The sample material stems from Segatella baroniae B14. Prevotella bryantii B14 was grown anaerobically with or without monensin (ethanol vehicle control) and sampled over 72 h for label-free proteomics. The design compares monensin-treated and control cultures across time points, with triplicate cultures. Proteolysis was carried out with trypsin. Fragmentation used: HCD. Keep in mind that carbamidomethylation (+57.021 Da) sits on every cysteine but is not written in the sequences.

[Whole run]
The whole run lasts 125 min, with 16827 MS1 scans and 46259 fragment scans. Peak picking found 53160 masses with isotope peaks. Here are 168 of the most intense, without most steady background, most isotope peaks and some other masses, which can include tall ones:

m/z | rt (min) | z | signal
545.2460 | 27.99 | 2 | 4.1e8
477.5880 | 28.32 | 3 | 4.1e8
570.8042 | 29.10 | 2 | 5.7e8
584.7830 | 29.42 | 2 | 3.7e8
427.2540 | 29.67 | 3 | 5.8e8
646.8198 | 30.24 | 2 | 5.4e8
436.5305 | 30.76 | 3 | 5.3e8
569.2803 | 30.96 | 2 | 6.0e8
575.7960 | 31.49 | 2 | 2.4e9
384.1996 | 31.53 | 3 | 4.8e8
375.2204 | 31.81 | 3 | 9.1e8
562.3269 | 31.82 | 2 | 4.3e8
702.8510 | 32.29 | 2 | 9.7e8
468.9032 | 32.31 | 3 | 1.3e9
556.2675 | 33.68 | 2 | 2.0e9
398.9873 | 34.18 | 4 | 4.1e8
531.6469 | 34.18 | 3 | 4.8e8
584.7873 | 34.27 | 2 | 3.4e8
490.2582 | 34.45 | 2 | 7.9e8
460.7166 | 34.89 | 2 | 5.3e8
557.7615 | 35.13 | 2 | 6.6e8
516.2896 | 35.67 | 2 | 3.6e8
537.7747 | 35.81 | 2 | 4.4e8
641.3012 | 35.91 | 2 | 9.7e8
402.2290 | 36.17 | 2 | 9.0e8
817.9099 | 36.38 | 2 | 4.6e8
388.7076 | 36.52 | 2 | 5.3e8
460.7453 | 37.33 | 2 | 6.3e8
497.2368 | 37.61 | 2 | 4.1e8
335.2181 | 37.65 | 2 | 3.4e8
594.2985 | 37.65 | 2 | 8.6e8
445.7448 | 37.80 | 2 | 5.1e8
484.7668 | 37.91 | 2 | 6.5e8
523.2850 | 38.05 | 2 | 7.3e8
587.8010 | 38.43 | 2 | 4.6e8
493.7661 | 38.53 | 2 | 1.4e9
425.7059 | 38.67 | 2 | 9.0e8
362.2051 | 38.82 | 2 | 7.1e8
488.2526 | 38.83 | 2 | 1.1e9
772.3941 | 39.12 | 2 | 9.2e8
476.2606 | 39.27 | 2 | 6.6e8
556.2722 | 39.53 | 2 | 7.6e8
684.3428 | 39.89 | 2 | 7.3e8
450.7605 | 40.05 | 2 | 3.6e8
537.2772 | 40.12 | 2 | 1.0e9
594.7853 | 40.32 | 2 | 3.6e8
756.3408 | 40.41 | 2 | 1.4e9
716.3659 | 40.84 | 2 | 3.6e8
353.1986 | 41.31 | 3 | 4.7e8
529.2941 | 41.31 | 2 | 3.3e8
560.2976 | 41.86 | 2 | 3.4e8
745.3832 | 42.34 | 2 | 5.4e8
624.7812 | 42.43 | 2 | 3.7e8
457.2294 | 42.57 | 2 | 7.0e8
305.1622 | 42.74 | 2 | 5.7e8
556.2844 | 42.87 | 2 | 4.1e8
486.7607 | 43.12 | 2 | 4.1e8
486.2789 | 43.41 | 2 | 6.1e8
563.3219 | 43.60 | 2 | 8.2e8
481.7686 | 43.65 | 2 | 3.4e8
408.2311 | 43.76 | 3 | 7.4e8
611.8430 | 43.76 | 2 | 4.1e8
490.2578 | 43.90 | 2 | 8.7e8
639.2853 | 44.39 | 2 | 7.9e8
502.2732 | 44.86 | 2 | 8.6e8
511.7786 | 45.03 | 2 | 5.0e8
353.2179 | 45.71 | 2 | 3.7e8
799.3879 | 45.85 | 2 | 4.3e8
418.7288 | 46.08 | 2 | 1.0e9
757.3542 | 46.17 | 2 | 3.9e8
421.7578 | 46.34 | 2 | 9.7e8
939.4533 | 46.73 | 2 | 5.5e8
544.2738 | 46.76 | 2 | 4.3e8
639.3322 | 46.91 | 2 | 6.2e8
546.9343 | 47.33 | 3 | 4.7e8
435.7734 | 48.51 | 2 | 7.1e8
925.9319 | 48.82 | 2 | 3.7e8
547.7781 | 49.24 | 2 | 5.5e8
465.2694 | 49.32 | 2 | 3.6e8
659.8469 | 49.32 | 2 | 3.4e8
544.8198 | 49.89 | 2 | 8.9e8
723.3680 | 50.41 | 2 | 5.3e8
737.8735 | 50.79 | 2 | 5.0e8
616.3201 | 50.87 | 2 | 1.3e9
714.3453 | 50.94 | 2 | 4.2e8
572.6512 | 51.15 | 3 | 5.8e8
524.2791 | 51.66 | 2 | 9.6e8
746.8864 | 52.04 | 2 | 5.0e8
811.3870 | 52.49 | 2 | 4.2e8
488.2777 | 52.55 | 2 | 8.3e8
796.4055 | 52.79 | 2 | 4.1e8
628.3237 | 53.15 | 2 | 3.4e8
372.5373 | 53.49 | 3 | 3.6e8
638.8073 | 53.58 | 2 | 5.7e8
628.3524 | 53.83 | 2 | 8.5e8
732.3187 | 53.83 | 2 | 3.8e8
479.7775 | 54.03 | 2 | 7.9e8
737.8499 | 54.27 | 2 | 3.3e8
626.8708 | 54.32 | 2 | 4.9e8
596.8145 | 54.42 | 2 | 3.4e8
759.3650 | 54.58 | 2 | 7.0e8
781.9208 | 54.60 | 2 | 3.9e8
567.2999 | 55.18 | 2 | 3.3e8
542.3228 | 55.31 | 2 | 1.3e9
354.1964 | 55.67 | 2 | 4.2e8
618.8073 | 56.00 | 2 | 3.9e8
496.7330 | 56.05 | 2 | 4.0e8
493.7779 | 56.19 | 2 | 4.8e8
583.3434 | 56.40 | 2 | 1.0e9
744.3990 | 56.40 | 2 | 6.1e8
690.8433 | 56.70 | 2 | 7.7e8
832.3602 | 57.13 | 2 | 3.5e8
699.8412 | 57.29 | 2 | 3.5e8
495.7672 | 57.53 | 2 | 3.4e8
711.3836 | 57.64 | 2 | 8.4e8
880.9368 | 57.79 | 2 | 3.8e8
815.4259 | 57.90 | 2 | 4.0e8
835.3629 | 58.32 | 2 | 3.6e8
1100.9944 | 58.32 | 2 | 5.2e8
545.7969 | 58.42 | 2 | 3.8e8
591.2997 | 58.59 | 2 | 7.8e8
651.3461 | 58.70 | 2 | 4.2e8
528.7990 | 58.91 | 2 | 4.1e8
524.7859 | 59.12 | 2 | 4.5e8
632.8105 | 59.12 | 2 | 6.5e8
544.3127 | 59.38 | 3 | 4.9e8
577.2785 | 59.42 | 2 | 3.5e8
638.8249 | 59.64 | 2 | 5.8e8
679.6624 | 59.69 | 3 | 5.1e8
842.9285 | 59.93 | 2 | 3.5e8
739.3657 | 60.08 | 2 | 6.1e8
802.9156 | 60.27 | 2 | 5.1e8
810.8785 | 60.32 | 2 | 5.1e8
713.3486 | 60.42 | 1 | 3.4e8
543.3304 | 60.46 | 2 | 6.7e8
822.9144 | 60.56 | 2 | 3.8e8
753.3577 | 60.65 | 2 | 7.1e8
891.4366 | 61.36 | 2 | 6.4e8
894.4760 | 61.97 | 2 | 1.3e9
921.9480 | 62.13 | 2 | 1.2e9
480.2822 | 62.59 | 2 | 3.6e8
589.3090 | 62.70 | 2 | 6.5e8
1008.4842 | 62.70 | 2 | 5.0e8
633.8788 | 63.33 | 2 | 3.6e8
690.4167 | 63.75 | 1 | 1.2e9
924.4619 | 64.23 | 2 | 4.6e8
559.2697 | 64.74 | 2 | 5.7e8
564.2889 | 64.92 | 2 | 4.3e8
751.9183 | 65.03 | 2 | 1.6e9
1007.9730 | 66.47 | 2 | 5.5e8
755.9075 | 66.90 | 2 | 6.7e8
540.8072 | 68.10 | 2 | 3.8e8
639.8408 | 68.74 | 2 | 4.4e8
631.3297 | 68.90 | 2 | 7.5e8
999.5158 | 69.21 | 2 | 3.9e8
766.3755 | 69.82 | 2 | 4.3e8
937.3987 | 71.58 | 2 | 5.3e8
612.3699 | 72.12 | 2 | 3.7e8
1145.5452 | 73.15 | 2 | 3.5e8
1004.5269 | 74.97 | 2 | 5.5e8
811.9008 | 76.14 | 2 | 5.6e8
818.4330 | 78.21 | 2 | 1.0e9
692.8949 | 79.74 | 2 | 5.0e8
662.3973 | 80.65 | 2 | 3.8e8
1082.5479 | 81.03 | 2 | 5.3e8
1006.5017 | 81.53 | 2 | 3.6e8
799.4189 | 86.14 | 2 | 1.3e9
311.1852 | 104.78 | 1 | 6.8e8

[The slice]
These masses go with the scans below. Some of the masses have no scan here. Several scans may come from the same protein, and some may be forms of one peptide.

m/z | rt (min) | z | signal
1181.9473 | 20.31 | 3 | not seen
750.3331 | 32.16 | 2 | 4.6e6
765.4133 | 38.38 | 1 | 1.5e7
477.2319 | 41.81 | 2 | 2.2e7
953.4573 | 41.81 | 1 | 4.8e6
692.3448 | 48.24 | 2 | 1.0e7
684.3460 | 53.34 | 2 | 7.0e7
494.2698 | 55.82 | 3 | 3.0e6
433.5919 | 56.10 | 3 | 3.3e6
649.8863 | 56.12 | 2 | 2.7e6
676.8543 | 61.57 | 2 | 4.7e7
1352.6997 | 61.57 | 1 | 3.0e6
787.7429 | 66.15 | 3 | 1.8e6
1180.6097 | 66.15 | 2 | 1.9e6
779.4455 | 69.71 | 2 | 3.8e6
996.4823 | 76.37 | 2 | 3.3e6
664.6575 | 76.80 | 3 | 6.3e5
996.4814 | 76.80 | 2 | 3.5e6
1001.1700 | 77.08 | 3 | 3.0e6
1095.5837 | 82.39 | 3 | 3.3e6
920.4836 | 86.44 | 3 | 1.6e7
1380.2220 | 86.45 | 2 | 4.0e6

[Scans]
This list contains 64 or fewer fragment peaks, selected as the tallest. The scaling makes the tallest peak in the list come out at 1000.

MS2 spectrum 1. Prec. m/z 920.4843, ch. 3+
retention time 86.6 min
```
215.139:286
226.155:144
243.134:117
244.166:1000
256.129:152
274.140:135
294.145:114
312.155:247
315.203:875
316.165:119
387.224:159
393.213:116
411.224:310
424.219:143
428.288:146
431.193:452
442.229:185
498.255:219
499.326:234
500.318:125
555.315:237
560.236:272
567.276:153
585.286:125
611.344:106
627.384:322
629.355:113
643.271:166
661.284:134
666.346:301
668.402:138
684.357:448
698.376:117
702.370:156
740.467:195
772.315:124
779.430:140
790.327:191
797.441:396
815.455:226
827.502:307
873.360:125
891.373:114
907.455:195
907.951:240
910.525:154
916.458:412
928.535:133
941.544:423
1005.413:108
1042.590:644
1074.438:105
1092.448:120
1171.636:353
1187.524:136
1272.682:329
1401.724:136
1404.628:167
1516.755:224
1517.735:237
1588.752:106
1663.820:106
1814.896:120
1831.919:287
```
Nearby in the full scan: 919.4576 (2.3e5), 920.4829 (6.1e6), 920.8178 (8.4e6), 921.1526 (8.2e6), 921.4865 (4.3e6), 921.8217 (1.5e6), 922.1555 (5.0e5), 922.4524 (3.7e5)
Annotation: 215.139: a2; 226.155: y2-H2O; 243.134: b2; 244.166: y2; 256.129: internal SVS-H2O; 274.140: internal SVS; 312.155: b3-H2O; 315.203: y3; 316.165: internal PAF; 387.224: internal ISVS; 411.224: b4-H2O; 428.288: y4; 431.193: internal PAFD; 498.255: b5-H2O; 499.326: y5; 560.236: internal PAFDE; 585.286: b6-H2O; 627.384: y6; 661.284: internal PAFDET; 684.357: b7-H2O; 702.370: b7; 740.467: y7; 797.441: b8-H2O; 815.455: b8; 827.502: y8; 907.455: y17-H2O++; 907.951: y17-NH3++; 910.525: b9-H2O; 916.458: y17++; 928.535: b9; 941.544: y9; 1042.590: y10; 1171.636: y11; 1272.682: y12; 1401.724: y13; 1516.755: y14; 1663.820: y15; 1814.896: y17-NH3; 1831.919: y17
Top hit: EISVSSVLLPAFDETETNSIQALAPK
Certainty: 0.99
Also possible: none found

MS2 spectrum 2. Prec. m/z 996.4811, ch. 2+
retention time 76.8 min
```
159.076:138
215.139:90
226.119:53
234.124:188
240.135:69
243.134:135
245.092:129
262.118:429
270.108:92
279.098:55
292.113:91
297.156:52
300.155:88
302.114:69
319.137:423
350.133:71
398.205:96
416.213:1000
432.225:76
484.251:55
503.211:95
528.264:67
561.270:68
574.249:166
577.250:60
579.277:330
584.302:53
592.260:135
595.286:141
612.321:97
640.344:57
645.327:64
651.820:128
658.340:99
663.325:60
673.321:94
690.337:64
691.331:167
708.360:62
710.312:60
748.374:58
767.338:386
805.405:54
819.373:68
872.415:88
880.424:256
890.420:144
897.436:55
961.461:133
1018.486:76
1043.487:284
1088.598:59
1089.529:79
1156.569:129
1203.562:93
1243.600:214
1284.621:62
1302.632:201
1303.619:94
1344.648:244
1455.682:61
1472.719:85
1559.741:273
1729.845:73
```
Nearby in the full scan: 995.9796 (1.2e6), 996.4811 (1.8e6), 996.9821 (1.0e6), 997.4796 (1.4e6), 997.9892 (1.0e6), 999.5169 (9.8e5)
Annotation: 234.124: a2; 245.092: b2-NH3; 262.118: b2; 270.108: internal PGD; 302.114: b3-NH3; 319.137: b3; 398.205: y4-H2O; 416.213: y4; 432.225: b4; 561.270: y5-H2O; 579.277: y5; 710.312: y6; 767.338: y7; 880.424: y8; 1043.487: y9; 1156.569: y10; 1243.600: y11; 1344.648: y12; 1455.682: y13-NH3; 1472.719: y13; 1559.741: y14
Top hit: NFGLSQTSLYLGMYPGDK as its M+1 isotope
Certainty: 0.99
Also possible: none found

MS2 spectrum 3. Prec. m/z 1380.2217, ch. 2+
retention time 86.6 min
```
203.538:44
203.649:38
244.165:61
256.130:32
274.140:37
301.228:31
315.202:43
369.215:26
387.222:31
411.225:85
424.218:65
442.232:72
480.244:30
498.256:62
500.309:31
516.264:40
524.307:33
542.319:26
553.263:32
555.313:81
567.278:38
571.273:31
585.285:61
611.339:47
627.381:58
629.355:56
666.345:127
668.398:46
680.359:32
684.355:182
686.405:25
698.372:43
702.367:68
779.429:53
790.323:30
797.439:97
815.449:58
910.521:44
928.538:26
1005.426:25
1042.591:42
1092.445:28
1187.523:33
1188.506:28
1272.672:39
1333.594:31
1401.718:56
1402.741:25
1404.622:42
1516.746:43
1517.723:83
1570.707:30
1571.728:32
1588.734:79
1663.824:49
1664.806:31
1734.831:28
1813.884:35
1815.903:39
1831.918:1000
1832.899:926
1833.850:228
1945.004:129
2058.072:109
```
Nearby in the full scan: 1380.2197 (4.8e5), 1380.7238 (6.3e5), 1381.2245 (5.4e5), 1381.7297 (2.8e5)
The same neutral mass as scan 1, at another charge and at about the same time. Shared peaks include that scan's y3, y6, y10, y12, y13, y14, y15 and y17.
Annotation: 244.165: y2; 256.130: internal SVS-H2O; 274.140: internal SVS; 315.202: y3; 387.222: internal ISVS; 411.225: b4-H2O; 498.256: b5-H2O; 516.264: b5; 585.285: b6-H2O; 627.381: y6; 684.355: b7-H2O; 702.367: b7; 797.439: b8-H2O; 815.449: b8; 910.521: b9-H2O; 928.538: b9; 1042.591: y10; 1272.672: y12; 1401.718: y13; 1516.746: y14; 1663.824: y15; 1734.831: y16; 1813.884: y17-H2O; 1831.918: y17; 1945.004: y18; 2058.072: y19
Top hit: EISVSSVLLPAFDETETNSIQALAPK
Certainty: 0.99
Also possible: none found

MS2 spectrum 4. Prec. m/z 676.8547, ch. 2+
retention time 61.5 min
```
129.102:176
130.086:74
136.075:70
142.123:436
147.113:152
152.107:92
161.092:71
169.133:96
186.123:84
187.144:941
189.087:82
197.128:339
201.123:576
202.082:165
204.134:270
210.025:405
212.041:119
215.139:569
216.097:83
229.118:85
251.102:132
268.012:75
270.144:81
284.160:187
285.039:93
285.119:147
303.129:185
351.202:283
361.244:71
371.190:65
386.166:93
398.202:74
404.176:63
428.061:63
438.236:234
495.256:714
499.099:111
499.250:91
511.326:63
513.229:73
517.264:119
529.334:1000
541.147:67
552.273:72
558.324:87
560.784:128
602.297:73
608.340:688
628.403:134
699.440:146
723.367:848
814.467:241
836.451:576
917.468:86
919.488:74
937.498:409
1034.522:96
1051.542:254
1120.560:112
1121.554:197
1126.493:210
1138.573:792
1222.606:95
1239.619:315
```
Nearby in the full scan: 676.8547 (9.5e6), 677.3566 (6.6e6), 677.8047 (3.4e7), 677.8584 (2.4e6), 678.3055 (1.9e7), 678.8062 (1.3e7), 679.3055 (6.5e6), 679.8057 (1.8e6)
Annotation: 129.102: y1-H2O; 130.086: y1-NH3; 147.113: y1; 161.092: internal TS-CO; 186.123: y2-H2O; 187.144: a2; 189.087: internal TS; 197.128: b2-H2O; 201.123: internal LD-CO; 202.082: internal SN; 204.134: y2; 215.139: b2; 216.097: internal NT; 229.118: internal LD; 284.160: b3-H2O; 285.119: internal TSN-H2O; 303.129: internal TSN; 351.202: y3; 398.202: b4-H2O; 404.176: internal TSNT; 438.236: y4; 495.256: y5; 499.250: b5-H2O; 517.264: b5; 560.784: y11-H2O++; 608.340: y6; 723.367: y7; 836.451: y8; 919.488: y9-H2O; 937.498: y9; 1034.522: y10-NH3; 1051.542: y10; 1120.560: y11-H2O; 1121.554: y11-NH3; 1138.573: y11; 1239.619: y12
Top hit: ITSNTLDLGSFGK
Certainty: 0.99
Also possible: none found

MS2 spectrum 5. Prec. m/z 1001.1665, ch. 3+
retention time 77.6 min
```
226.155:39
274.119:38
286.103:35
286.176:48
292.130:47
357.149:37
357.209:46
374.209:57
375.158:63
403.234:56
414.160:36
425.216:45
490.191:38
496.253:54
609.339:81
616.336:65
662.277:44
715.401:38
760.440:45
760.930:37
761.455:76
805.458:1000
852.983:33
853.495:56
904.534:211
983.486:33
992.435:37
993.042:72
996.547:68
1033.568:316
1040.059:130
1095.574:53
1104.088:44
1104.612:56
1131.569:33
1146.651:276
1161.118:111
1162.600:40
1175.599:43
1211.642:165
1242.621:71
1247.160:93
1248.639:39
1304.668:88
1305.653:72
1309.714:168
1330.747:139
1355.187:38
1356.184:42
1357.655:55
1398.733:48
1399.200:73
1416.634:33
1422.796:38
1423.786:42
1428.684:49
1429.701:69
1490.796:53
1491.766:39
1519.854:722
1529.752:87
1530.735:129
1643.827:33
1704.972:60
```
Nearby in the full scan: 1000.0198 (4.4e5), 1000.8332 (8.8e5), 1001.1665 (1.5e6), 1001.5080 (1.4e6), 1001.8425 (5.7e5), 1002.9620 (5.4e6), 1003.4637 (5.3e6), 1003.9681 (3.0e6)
Annotation: 226.155: internal KP; 274.119: b3-H2O; 292.130: b3; 374.209: internal PLY; 403.234: y7++; 425.216: y3; 490.191: b5-H2O; 496.253: y4; 609.339: y5; 616.336: internal PLYLE; 662.277: b7-H2O; 715.401: internal PLYLEV; 760.440: y13++; 805.458: y7; 852.983: y15++; 904.534: y8; 996.547: y18++; 1033.568: y9; 1040.059: y19++; 1095.574: y20-NH3++; 1104.088: y20++; 1146.651: y10; 1161.118: y21++; 1211.642: y22++; 1247.160: y23++; 1304.668: y24++; 1309.714: y11; 1355.187: y25++; 1398.733: y26++; 1422.796: y12; 1519.854: y13; 1704.972: y15
Top hit: GFSTDATNQSSAEGKPLYLEVPVLASYR as its M+1 isotope
Certainty: 0.99
Also possible: none found

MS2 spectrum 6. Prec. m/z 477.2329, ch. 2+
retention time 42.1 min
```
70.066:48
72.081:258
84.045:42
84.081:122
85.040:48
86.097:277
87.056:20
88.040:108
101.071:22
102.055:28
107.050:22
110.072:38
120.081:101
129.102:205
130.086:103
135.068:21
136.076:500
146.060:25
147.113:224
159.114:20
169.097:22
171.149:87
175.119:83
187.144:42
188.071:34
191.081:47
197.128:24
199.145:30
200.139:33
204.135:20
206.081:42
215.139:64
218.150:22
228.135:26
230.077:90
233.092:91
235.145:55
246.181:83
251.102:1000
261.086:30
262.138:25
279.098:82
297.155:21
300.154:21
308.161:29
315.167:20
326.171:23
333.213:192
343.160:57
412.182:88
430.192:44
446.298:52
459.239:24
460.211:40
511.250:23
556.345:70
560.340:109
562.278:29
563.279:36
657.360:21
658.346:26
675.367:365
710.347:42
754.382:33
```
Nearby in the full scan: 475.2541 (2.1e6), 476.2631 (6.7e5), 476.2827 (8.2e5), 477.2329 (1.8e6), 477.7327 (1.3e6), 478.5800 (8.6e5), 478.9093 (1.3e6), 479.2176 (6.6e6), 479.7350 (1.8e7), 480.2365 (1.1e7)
Annotation: 72.081: immonium V; 84.081: immonium K-NH3; 86.097: immonium L/I; 87.056: immonium N; 88.040: a1; 129.102: y1-H2O; 130.086: y1-NH3; 136.076: immonium Y; 147.113: y1; 200.139: internal NI-CO; 215.139: y4-NH3++; 228.135: internal NI; 230.077: internal DN; 246.181: y2; 251.102: a2; 261.086: b2-H2O; 279.098: b2; 297.155: internal NIS-H2O; 315.167: internal NIS; 333.213: y3; 343.160: internal DNI; 430.192: internal DNIS; 446.298: y4; 560.340: y5; 657.360: y6-H2O; 658.346: y6-NH3; 675.367: y6
Top hit: DYDNISVK
Certainty: 0.99
Also possible: none found

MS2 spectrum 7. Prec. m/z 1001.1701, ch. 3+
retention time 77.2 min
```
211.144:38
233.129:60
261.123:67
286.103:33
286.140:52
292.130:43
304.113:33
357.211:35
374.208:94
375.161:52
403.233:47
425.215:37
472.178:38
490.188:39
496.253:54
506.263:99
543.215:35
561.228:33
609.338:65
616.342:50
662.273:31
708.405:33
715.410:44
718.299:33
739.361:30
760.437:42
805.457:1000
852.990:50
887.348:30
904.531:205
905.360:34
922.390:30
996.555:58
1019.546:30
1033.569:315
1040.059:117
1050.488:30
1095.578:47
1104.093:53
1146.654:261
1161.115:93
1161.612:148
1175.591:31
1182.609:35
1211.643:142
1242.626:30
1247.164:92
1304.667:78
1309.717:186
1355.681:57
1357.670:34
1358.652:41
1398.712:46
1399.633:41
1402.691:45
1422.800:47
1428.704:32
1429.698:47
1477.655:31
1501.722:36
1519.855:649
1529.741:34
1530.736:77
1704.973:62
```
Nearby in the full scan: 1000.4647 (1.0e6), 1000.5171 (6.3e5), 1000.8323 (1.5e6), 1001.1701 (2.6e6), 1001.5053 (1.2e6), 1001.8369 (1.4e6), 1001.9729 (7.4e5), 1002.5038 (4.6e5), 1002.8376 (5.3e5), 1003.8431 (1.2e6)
Annotation: 211.144: internal PL; 286.103: internal STD-H2O; 292.130: b3; 304.113: internal STD; 374.208: internal PLY; 403.233: y7++; 425.215: y3; 490.188: b5-H2O; 496.253: y4; 561.228: b6-H2O; 609.338: y5; 662.273: b7-H2O; 708.405: y6; 760.437: y13++; 805.457: y7; 852.990: y15++; 904.531: y8; 905.360: b9-NH3; 922.390: b9; 996.555: y18++; 1033.569: y9; 1040.059: y19++; 1095.578: y20-NH3++; 1104.093: y20++; 1146.654: y10; 1161.115: y21++; 1161.612: y21++ 13C; 1211.643: y22++; 1247.164: y23++; 1304.667: y24++; 1309.717: y11; 1398.712: y26++; 1422.800: y12; 1519.855: y13; 1704.973: y15
Top hit: GFSTDATNQSSAEGKPLYLEVPVLASYR as its M+1 isotope
Certainty: 0.99
Also possible: none found

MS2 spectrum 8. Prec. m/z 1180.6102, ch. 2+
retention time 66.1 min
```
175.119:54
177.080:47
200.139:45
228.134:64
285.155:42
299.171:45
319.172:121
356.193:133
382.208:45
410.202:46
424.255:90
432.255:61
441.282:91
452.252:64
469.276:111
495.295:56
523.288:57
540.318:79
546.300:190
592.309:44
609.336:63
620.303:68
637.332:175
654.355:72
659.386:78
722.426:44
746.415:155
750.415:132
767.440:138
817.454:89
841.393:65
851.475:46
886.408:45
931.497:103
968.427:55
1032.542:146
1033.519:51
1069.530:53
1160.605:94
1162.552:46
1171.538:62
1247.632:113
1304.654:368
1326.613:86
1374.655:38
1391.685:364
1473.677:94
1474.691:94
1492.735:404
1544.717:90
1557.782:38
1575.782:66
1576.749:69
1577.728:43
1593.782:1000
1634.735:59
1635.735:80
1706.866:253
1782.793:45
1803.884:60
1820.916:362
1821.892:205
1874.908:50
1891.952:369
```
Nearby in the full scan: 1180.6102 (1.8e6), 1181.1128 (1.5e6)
Annotation: 175.119: y1; 200.139: internal LN-CO; 228.134: internal LN; 285.155: internal GLN; 299.171: internal NIA; 319.172: y3; 356.193: b4; 432.255: y4; 441.282: a5; 452.252: b5-NH3; 469.276: b5; 523.288: b6-NH3; 540.318: b6; 546.300: y5; 637.332: b7-NH3; 654.355: b7; 659.386: y6; 746.415: y7; 750.415: b8-NH3; 767.440: b8; 817.454: y8; 931.497: y9; 1032.542: y10; 1160.605: y11; 1247.632: y12; 1304.654: y13; 1374.655: y14-NH3; 1391.685: y14; 1492.735: y15; 1575.782: y16-H2O; 1576.749: y16-NH3; 1593.782: y16; 1706.866: y17; 1803.884: y18-NH3; 1820.916: y18; 1874.908: y19-NH3; 1891.952: y19
Top hit: AGLNIANITTSGSQTNASINLGSR
Certainty: 0.99
Also possible: none found

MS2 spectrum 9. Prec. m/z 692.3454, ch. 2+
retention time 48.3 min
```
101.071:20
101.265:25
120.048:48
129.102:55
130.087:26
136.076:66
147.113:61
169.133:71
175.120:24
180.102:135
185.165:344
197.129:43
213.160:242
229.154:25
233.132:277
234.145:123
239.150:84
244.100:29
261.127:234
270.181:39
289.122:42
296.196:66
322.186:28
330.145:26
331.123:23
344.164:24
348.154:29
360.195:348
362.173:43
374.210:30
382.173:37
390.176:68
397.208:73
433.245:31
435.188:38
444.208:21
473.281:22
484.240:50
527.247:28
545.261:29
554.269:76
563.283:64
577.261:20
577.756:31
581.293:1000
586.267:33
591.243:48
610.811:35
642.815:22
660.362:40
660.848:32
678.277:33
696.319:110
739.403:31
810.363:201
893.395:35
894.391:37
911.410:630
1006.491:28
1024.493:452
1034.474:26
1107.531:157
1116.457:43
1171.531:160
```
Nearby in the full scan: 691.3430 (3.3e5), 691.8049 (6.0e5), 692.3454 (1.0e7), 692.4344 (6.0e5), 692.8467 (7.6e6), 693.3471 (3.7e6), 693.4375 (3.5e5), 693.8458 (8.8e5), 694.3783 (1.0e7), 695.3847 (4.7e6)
Annotation: 129.102: y1-H2O; 130.087: y1-NH3; 136.076: immonium Y; 147.113: y1; 185.165: a2; 213.160: b2; 233.132: internal LM[+15.9949]-CO; 234.145: y2; 261.127: internal LM[+15.9949]; 296.196: b3-CH4SO; 330.145: internal PSY-H2O; 331.123: internal TND; 344.164: internal M[+15.9949]IT-H2O; 348.154: internal PSY; 360.195: b3; 362.173: internal M[+15.9949]IT; 374.210: internal LM[+15.9949]I; 397.208: y3; 435.188: internal PSYS; 444.208: internal ITND; 473.281: b4; 484.240: y4; 554.269: y10-CH4SO++; 563.283: y5-H2O; 577.261: y10-H2O++; 577.756: y10-NH3++; 581.293: y5; 586.267: y10++; 610.811: y11-CH4SO++; 642.815: y11++; 696.319: y6; 739.403: b7-CH4SO; 810.363: y7; 893.395: y8-H2O; 894.391: y8-NH3; 911.410: y8; 1006.491: y9-H2O; 1024.493: y9; 1107.531: y10-CH4SO; 1171.531: y10
Top hit: VLM[+15.9949]ITNDPSYSK
Certainty: 0.99
Also possible: none found

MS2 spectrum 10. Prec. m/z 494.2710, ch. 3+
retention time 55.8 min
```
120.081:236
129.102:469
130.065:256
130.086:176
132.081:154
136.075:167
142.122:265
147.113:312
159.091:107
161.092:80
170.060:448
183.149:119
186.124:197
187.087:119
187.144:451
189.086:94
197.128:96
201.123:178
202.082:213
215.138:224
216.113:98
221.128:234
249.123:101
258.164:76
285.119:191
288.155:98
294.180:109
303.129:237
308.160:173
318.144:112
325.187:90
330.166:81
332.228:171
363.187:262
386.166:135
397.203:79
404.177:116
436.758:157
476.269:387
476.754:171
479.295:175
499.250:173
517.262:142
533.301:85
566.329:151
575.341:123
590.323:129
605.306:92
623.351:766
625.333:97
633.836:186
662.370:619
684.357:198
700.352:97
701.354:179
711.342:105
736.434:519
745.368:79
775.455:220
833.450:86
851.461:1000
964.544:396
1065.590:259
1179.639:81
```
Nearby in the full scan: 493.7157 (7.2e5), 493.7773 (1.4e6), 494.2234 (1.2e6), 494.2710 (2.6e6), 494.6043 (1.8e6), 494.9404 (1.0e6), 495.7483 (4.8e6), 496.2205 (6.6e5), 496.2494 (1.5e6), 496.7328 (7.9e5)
Against scan 4, this peptide measures about 128.10 Da heavier. Shared peaks include that scan's b2, b5 and y1. Shifted by that mass: scan 4's y2 to 332.228 (y3 here), y3 to 479.295 (y4 here), y4 to 566.329 (y5 here), y5 to 623.351 (y6 here), y6 to 736.434 (y7 here).
Annotation: 120.081: immonium F; 129.102: y1-H2O; 130.086: y1-NH3; 147.113: y1; 161.092: internal TS-CO; 186.124: internal GK; 187.144: a2; 189.086: internal TS; 197.128: b2-H2O; 202.082: internal SN; 215.138: b2; 285.119: internal TSN-H2O; 303.129: internal TSN; 330.166: internal TLD; 332.228: y3; 404.177: internal TSNT; 479.295: y4; 499.250: b5-H2O; 517.262: b5; 533.301: y10++; 566.329: y5; 590.323: y11++; 623.351: y6; 633.836: y12++; 684.357: y13++; 736.434: y7; 745.368: b7; 833.450: y8-H2O; 851.461: y8; 964.544: y9; 1065.590: y10; 1179.639: y11
Top hit: ITSNTLDLGSFGKK
Certainty: 0.99
Also possible: none found
Looks chimeric with: NPLSVLSEK, 2+, precursor 493.78. Ions: 325.187: b3; 363.187: y3; 476.269: y4; 575.341: y5; 662.370: y6; 775.455: y7

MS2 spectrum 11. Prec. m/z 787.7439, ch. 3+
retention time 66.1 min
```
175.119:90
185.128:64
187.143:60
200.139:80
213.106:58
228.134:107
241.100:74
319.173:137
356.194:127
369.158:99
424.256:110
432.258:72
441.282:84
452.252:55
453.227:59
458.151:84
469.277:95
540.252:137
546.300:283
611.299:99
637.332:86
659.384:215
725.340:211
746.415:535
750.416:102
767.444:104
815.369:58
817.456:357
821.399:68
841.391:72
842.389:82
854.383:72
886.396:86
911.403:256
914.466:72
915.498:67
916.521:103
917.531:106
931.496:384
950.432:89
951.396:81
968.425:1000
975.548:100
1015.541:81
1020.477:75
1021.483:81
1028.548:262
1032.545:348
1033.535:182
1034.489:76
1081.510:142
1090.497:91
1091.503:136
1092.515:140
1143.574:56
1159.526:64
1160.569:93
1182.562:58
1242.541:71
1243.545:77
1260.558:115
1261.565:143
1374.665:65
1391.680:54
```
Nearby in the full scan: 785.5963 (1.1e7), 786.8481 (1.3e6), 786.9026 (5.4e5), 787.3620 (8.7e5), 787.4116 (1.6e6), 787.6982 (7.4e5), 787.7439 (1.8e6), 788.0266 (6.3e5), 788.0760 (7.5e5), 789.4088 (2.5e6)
Annotation: 175.119: y1; 319.173: y3; 356.194: b4; 432.258: y4; 441.282: a5; 452.252: b5-NH3; 469.277: b5; 546.300: y5; 637.332: b7-NH3; 659.384: y6; 746.415: y7; 750.416: b8-NH3; 767.444: b8; 817.456: y8; 914.466: y9-NH3; 931.496: y9; 1032.545: y10; 1143.574: y11-NH3; 1374.665: y14-NH3; 1391.680: y14
Top hit: AGLNIANITTSGSQTNASINLGSR as its M+1 isotope
Certainty: 0.99
Also possible: none found

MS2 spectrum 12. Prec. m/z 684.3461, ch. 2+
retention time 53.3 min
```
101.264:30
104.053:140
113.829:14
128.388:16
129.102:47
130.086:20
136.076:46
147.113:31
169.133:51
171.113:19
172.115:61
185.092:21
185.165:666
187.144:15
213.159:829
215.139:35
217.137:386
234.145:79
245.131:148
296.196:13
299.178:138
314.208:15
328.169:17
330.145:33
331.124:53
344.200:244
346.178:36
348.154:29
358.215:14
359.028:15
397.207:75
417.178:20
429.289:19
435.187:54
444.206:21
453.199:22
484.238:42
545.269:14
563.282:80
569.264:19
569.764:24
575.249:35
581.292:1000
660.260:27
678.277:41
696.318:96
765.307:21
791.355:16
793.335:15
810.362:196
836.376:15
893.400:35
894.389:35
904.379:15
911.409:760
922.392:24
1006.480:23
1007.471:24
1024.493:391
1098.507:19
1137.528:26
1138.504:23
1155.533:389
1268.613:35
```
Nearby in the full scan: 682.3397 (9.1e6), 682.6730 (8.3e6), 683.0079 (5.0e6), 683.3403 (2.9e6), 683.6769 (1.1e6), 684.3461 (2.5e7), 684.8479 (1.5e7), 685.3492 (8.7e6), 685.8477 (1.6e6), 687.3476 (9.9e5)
Compared with scan 9, the neutral mass is about 16.00 Da lighter. The peaks in common include that scan's y2, y3, y4, y5, y6, y7, y8 and y9. Moved by the same mass: that scan's b3 to 344.200, y10 to 1155.533.
Annotation: 104.053: immonium M; 129.102: y1-H2O; 130.086: y1-NH3; 136.076: immonium Y; 147.113: y1; 185.092: internal PS; 185.165: a2; 187.144: internal IT-CO; 213.159: b2; 215.139: internal IT; 217.137: internal LM-CO; 234.145: y2; 245.131: internal LM; 328.169: internal MIT-H2O; 330.145: internal PSY-H2O; 331.124: internal TND; 344.200: b3; 346.178: internal MIT; 348.154: internal PSY; 358.215: internal LMI; 397.207: y3; 435.187: internal PSYS; 444.206: internal ITND; 484.238: y4; 563.282: y5-H2O; 569.264: y10-H2O++; 569.764: y10-H2O++ 13C; 581.292: y5; 696.318: y6; 793.335: y7-NH3; 810.362: y7; 893.400: y8-H2O; 894.389: y8-NH3; 911.409: y8; 1006.480: y9-H2O; 1007.471: y9-NH3; 1024.493: y9; 1137.528: y10-H2O; 1138.504: y10-NH3; 1155.533: y10; 1268.613: y11
Top hit: VLMITNDPSYSK
Certainty: 0.99
Also possible: none found

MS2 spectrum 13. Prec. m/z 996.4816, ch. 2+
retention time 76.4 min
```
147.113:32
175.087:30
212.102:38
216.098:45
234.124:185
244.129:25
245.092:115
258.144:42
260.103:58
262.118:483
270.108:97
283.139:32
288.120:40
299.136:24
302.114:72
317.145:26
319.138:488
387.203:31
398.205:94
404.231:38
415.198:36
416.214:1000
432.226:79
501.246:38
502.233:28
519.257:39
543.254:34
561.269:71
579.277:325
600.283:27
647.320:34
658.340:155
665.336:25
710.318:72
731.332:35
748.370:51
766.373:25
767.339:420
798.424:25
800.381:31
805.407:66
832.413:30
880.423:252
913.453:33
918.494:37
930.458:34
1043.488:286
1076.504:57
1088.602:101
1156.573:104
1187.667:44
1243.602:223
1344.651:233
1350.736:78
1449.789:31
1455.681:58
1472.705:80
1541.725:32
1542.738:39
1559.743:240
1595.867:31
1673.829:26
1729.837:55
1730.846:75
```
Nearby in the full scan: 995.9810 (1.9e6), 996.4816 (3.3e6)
Annotation: 147.113: y1; 216.098: internal SQ; 234.124: a2; 244.129: y2-H2O; 245.092: b2-NH3; 258.144: internal GLS; 262.118: b2; 270.108: internal PGD; 299.136: internal SQT-H2O; 302.114: b3-NH3; 317.145: internal SQT; 319.138: b3; 398.205: y4-H2O; 404.231: a4; 415.198: b4-NH3; 416.214: y4; 432.226: b4; 501.246: b5-H2O; 502.233: b5-NH3; 519.257: b5; 561.269: y5-H2O; 579.277: y5; 647.320: b6; 710.318: y6; 731.332: b7-NH3; 748.370: b7; 767.339: y7; 880.423: y8; 1043.488: y9; 1156.573: y10; 1243.602: y11; 1344.651: y12; 1455.681: y13-NH3; 1472.705: y13; 1541.725: y14-H2O; 1542.738: y14-H2O 13C; 1559.743: y14; 1729.837: b16; 1730.846: b16 13C
Top hit: NFGLSQTSLYLGMYPGDK as its M+1 isotope
Certainty: 0.99
Also possible: none found

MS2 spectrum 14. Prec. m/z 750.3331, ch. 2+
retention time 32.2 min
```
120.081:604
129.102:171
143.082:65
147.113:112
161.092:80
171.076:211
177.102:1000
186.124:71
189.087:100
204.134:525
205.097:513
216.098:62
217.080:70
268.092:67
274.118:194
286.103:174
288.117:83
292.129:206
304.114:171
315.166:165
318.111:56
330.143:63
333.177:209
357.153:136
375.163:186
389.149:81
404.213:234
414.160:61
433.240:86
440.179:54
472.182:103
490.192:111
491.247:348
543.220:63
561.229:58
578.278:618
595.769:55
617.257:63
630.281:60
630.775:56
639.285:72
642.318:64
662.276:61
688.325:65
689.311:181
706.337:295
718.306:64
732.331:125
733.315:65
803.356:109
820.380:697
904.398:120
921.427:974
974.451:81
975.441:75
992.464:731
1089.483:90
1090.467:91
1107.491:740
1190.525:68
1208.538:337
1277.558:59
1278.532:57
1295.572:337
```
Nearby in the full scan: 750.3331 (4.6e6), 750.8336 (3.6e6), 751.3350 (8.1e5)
Annotation: 120.081: immonium F; 129.102: y1-H2O; 147.113: y1; 161.092: internal ST-CO; 171.076: internal ST-H2O; 177.102: a2; 186.124: y2-H2O; 189.087: internal ST; 204.134: y2; 205.097: b2; 216.098: internal TN; 217.080: internal TD; 274.118: b3-H2O; 286.103: internal STD-H2O; 288.117: internal TDA; 292.129: b3; 304.114: internal STD; 315.166: y3-H2O; 330.143: internal NQS; 333.177: y3; 375.163: b4-H2O; 404.213: y4; 490.192: b5-H2O; 491.247: y5; 561.229: b6-H2O; 578.278: y6; 595.769: y12-H2O++; 639.285: y13-H2O++; 662.276: b7-H2O; 688.325: y7-H2O; 689.311: y7-NH3; 706.337: y7; 803.356: y8-NH3; 820.380: y8; 904.398: y9-NH3; 921.427: y9; 974.451: y10-H2O; 975.441: y10-NH3; 992.464: y10; 1089.483: y11-H2O; 1090.467: y11-NH3; 1107.491: y11; 1190.525: y12-H2O; 1208.538: y12; 1277.558: y13-H2O; 1278.532: b13-H2O; 1295.572: y13
Top hit: GFSTDATNQSSAEGK
Certainty: 0.99
Also possible: none found

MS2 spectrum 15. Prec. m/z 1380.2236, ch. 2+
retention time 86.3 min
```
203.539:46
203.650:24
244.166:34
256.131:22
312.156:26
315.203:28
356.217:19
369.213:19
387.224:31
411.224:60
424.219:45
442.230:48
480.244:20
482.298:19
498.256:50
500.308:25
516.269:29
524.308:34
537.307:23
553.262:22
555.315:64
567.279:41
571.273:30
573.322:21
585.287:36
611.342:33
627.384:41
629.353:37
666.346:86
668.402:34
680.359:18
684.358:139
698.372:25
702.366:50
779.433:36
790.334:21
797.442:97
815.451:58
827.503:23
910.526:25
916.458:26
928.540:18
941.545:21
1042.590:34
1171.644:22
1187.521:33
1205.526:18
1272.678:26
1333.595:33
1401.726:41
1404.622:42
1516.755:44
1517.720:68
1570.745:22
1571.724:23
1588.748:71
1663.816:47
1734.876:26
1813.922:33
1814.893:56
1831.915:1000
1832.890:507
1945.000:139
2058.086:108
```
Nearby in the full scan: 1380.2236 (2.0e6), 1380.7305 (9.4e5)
Same neutral mass as scan 1, in a different charge state and at about the same time. The peaks in common include scan 1's y10, y11, y12, y13, y14, y15, y17 and y17++.
Annotation: 244.166: y2; 312.156: b3-H2O; 315.203: y3; 387.224: internal ISVS; 411.224: b4-H2O; 482.298: y5-NH3; 498.256: b5-H2O; 516.269: b5; 585.287: b6-H2O; 627.384: y6; 684.358: b7-H2O; 702.366: b7; 797.442: b8-H2O; 815.451: b8; 827.503: y8; 910.526: b9-H2O; 916.458: y17++; 928.540: b9; 941.545: y9; 1042.590: y10; 1171.644: y11; 1272.678: y12; 1401.726: y13; 1516.755: y14; 1663.816: y15; 1734.876: y16; 1813.922: y17-H2O; 1814.893: y17-NH3; 1831.915: y17; 1945.000: y18; 2058.086: y19
Top hit: EISVSSVLLPAFDETETNSIQALAPK
Certainty: 0.99
Also possible: none found

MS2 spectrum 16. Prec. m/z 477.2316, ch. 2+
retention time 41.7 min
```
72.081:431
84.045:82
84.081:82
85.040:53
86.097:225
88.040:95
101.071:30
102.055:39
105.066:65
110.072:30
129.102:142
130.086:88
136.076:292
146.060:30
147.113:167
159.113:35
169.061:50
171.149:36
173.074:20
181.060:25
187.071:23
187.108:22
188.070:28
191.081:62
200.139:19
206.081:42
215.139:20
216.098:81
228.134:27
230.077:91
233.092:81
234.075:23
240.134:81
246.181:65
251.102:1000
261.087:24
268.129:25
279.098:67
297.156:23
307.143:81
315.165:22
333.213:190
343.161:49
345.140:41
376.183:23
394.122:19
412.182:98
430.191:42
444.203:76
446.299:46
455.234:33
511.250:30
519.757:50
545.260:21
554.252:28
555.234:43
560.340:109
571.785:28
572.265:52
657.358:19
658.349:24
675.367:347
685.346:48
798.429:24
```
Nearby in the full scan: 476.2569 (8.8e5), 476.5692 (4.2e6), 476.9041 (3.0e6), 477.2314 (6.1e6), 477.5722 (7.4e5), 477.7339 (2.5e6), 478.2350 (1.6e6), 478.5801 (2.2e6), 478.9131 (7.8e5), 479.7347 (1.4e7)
The same precursor as scan 6 and at about the same time. The peaks in common include scan 6's b2, y1, y2, y3, y4, y5 and y6.
Annotation: 72.081: immonium V; 84.081: immonium K-NH3; 86.097: immonium L/I; 88.040: a1; 129.102: y1-H2O; 130.086: y1-NH3; 136.076: immonium Y; 147.113: y1; 159.113: internal SV-CO; 187.108: internal SV; 200.139: internal NI-CO; 215.139: y4-NH3++; 228.134: internal NI; 230.077: internal DN; 246.181: y2; 251.102: a2; 261.087: b2-H2O; 279.098: b2; 297.156: internal NIS-H2O; 315.165: internal NIS; 333.213: y3; 343.161: internal DNI; 394.122: b3; 430.191: internal DNIS; 446.299: y4; 560.340: y5; 657.358: y6-H2O; 675.367: y6
Top hit: DYDNISVK
Certainty: 0.99
Also possible: none found
Looks chimeric with: EGVSQELIQHCK, 3+, precursor 476.57. Ions: 187.071: b2; 307.143: y2; 444.203: y3; 572.265: y4; 685.346: y5; 798.429: y6

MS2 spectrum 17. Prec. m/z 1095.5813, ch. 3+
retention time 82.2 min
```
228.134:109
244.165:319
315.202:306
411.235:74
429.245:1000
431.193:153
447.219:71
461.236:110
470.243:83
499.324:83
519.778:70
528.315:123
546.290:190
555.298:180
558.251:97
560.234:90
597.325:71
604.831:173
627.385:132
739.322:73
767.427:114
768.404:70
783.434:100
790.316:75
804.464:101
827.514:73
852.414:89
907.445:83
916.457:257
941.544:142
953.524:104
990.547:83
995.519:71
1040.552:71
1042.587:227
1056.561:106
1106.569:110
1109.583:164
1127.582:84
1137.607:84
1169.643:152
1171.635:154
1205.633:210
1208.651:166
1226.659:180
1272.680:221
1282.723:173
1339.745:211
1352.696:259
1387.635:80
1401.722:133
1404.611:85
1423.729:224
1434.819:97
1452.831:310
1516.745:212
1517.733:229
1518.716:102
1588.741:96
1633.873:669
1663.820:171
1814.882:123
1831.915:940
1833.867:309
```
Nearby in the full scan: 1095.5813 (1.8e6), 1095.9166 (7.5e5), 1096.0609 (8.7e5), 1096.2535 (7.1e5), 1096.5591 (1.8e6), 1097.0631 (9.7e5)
Annotation: 244.165: y2; 315.202: y3; 431.193: internal PAFD; 499.324: y5; 555.298: b11-H2O++; 560.234: internal PAFDE; 597.325: internal PEKEI; 604.831: b12-H2O++; 627.385: y6; 767.427: b7; 907.445: y17-H2O++; 916.457: y17++; 941.544: y9; 953.524: b9; 1040.552: b10; 1042.587: y10; 1109.583: b11-H2O; 1127.582: b11; 1171.635: y11; 1208.651: b12-H2O; 1226.659: b12; 1272.680: y12; 1339.745: b13; 1401.722: y13; 1434.819: b14-H2O; 1452.831: b14; 1516.745: y14; 1663.820: y15; 1814.882: y17-NH3; 1831.915: y17
Top hit: VAPEKEISVSSVLLPAFDETETNSIQALAPK as its M+1 isotope
Certainty: 0.99
Also possible: none found

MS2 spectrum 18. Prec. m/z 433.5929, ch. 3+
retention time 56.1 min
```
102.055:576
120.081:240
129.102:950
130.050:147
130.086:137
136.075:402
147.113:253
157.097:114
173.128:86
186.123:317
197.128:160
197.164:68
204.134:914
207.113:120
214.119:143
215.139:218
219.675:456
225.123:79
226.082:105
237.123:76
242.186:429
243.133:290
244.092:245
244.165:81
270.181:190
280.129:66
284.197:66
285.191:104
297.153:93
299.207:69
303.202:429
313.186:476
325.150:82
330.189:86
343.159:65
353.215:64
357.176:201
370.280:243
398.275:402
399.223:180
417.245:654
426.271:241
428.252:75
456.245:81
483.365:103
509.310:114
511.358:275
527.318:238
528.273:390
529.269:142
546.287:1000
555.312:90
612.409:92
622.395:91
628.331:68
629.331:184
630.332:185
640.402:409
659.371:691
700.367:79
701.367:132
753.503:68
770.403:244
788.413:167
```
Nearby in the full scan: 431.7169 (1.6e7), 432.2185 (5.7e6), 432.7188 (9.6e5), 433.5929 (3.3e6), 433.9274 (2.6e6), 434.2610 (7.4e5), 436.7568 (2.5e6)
Annotation: 102.055: immonium E; 129.102: y1-H2O; 130.086: y1-NH3; 147.113: y1; 157.097: internal GV; 186.123: y2-H2O; 204.134: y2; 214.119: internal NV; 215.139: internal LE-CO; 225.123: internal LE-H2O; 226.082: internal EN-H2O; 242.186: b2; 243.133: internal LE; 244.092: internal EN; 270.181: internal GVL; 285.191: y3-H2O; 299.207: b3; 303.202: y3; 325.150: internal ENV-H2O; 330.189: y6++; 343.159: internal ENV; 357.176: internal LEN; 370.280: a4; 398.275: b4; 399.223: internal GVLE; 417.245: y4; 456.245: internal LENV; 483.365: a5; 511.358: b5; 528.273: y5-H2O; 546.287: y5; 612.409: a6; 622.395: b6-H2O; 640.402: b6; 659.371: y6; 770.403: y7-H2O; 788.413: y7
Top hit: LKGVLELENVGK
Certainty: 0.99
Also possible: none found

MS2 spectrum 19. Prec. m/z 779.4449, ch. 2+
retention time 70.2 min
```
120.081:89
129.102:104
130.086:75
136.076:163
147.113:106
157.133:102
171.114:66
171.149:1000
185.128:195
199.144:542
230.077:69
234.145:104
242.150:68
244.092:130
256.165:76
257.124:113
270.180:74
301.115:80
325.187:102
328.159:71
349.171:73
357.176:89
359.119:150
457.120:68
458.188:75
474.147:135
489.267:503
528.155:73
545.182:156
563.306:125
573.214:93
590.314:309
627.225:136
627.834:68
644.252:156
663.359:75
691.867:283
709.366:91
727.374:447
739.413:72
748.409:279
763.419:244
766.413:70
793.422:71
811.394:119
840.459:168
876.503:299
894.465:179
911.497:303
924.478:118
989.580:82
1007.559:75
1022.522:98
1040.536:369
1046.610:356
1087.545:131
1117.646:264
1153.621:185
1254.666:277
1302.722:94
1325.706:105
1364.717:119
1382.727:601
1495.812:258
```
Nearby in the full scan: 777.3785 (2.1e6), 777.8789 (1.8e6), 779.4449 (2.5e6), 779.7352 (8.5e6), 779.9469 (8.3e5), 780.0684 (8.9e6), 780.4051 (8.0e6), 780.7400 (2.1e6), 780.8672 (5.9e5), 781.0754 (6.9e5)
Annotation: 129.102: y1-H2O; 130.086: y1-NH3; 147.113: y1; 157.133: a2; 185.128: b2; 234.145: y2; 256.165: b3; 349.171: y3; 563.306: y5; 763.419: y7; 876.503: y8; 989.580: y9; 1046.610: y10; 1117.646: y11; 1302.722: y13
Top hit: LAAGQAGIISLTLDSK
Certainty: 0.99
Also possible: none found
Looks chimeric with: VVADNEDVIGATIEAIHTPSGTK, 3+, precursor 779.74. Ions: 199.144: b2; 270.180: b3; 489.267: y5; 590.314: y6; 727.374: y7; 840.459: y8; 911.497: y9; 1040.536: y10; 1153.621: y11; 1254.666: y12; 1325.706: y13; 1382.727: y14; 1495.812: y15

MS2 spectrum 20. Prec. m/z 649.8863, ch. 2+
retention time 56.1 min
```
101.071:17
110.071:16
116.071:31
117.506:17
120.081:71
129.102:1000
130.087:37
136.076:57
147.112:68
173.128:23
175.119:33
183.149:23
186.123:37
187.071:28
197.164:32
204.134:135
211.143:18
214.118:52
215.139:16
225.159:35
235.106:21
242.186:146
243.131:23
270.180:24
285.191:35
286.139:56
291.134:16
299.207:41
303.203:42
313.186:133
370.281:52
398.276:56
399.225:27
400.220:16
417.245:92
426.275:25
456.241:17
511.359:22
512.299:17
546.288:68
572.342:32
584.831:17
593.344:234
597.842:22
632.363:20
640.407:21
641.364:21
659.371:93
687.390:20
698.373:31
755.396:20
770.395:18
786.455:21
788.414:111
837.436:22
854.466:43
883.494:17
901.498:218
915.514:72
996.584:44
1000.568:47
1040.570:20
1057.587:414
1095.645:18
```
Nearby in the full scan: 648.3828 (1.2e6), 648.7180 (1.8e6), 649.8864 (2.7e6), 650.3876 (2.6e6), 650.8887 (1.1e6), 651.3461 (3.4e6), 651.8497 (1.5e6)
Same neutral mass as scan 18, at another charge and at about the same time. The peaks in common include scan 18's b6, y1, y2, y3, y4, y5, y6 and y7.
Annotation: 129.102: y1-H2O; 130.087: y1-NH3; 147.112: y1; 186.123: y2-H2O; 204.134: y2; 214.118: internal NV; 215.139: internal LE-CO; 225.159: b2-NH3; 242.186: b2; 243.131: internal LE; 270.180: internal GVL; 285.191: y3-H2O; 299.207: b3; 303.203: y3; 370.281: a4; 398.276: b4; 399.225: internal GVLE; 400.220: y4-NH3; 417.245: y4; 511.359: b5; 546.288: y5; 584.831: y11-NH3++; 593.344: y11++; 640.407: b6; 659.371: y6; 788.414: y7; 883.494: y8-H2O; 901.498: y8; 1000.568: y9; 1040.570: y10-NH3; 1057.587: y10; 1095.645: b10
Top hit: LKGVLELENVGK
Certainty: 0.99
Also possible: none found

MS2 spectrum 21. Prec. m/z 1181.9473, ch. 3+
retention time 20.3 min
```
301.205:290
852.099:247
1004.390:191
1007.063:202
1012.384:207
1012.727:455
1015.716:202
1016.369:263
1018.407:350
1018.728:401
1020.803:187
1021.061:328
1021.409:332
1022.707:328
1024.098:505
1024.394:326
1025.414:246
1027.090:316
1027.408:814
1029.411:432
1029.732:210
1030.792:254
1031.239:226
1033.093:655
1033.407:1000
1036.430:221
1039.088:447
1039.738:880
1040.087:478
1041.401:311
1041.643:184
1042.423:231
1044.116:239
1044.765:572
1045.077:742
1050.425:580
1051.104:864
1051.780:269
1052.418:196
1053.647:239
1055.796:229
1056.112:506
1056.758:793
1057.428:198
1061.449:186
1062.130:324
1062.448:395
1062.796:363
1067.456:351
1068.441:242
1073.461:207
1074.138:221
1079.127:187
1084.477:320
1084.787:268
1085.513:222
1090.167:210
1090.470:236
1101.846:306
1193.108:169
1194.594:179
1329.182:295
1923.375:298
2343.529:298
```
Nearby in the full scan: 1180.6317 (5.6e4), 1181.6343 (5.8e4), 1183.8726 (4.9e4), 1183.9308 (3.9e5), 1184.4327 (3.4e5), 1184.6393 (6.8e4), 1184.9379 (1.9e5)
Annotation: no ion series assigned
Top hit: no peptide assigned

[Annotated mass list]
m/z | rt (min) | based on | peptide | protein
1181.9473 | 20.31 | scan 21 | unknown | -
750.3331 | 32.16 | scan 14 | GFSTDATNQSSAEGK | Uncharacterized protein (D8DW23)
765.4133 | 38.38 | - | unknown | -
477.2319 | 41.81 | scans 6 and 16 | DYDNISVK | Uncharacterized protein (D8DW23)
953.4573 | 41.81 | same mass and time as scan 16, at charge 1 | DYDNISVK | Uncharacterized protein (D8DW23)
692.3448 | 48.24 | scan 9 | VLM[+15.9949]ITNDPSYSK | HYDIN/VesB/CFA65-like Ig-like domain-containing protein (D8DVM6)
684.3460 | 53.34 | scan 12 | VLMITNDPSYSK | HYDIN/VesB/CFA65-like Ig-like domain-containing protein (D8DVM6)
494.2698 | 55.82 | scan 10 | ITSNTLDLGSFGKK | HYDIN/VesB/CFA65-like Ig-like domain-containing protein (D8DVM6)
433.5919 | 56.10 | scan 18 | LKGVLELENVGK | HYDIN/VesB/CFA65-like Ig-like domain-containing protein (D8DVM6)
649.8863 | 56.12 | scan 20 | LKGVLELENVGK | HYDIN/VesB/CFA65-like Ig-like domain-containing protein (D8DVM6)
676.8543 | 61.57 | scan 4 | ITSNTLDLGSFGK | HYDIN/VesB/CFA65-like Ig-like domain-containing protein (D8DVM6)
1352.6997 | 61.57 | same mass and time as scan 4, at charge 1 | ITSNTLDLGSFGK | HYDIN/VesB/CFA65-like Ig-like domain-containing protein (D8DVM6)
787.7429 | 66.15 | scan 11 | AGLNIANITTSGSQTNASINLGSR as its M+1 isotope | Uncharacterized protein (D8DW23)
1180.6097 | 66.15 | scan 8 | AGLNIANITTSGSQTNASINLGSR | Uncharacterized protein (D8DW23)
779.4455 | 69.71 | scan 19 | LAAGQAGIISLTLDSK | HYDIN/VesB/CFA65-like Ig-like domain-containing protein (D8DVM6)
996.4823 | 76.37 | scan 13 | NFGLSQTSLYLGMYPGDK as its M+1 isotope | HYDIN/VesB/CFA65-like Ig-like domain-containing protein (D8DVM6)
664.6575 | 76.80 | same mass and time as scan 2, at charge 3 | NFGLSQTSLYLGMYPGDK as its M+1 isotope | HYDIN/VesB/CFA65-like Ig-like domain-containing protein (D8DVM6)
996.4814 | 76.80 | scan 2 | NFGLSQTSLYLGMYPGDK as its M+1 isotope | HYDIN/VesB/CFA65-like Ig-like domain-containing protein (D8DVM6)
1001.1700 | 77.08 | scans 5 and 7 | GFSTDATNQSSAEGKPLYLEVPVLASYR as its M+1 isotope | Uncharacterized protein (D8DW23)
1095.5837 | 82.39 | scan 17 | VAPEKEISVSSVLLPAFDETETNSIQALAPK as its M+1 isotope | HYDIN/VesB/CFA65-like Ig-like domain-containing protein (D8DVM6)
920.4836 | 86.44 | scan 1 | EISVSSVLLPAFDETETNSIQALAPK | HYDIN/VesB/CFA65-like Ig-like domain-containing protein (D8DVM6)
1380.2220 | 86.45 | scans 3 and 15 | EISVSSVLLPAFDETETNSIQALAPK | HYDIN/VesB/CFA65-like Ig-like domain-containing protein (D8DVM6)

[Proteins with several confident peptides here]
- Scans 1, 2, 3, 4, 9, 10, 12, 13, 15, 17, 18, 19 and 20: 8 peptides of HYDIN/VesB/CFA65-like Ig-like domain-containing protein (PBR_1633, D8DVM6, Segatella baroniae). These scans cover residues 190-205, 209-257, 260-273, 276-287 and 337-348 of its 357 residues.
- Scans 5, 6, 7, 8, 11, 14 and 16: 4 peptides of Uncharacterized protein (PBR_0884, D8DW23, Segatella baroniae). These scans cover residues 29-52, 81-108 and 186-193 of its 205 residues.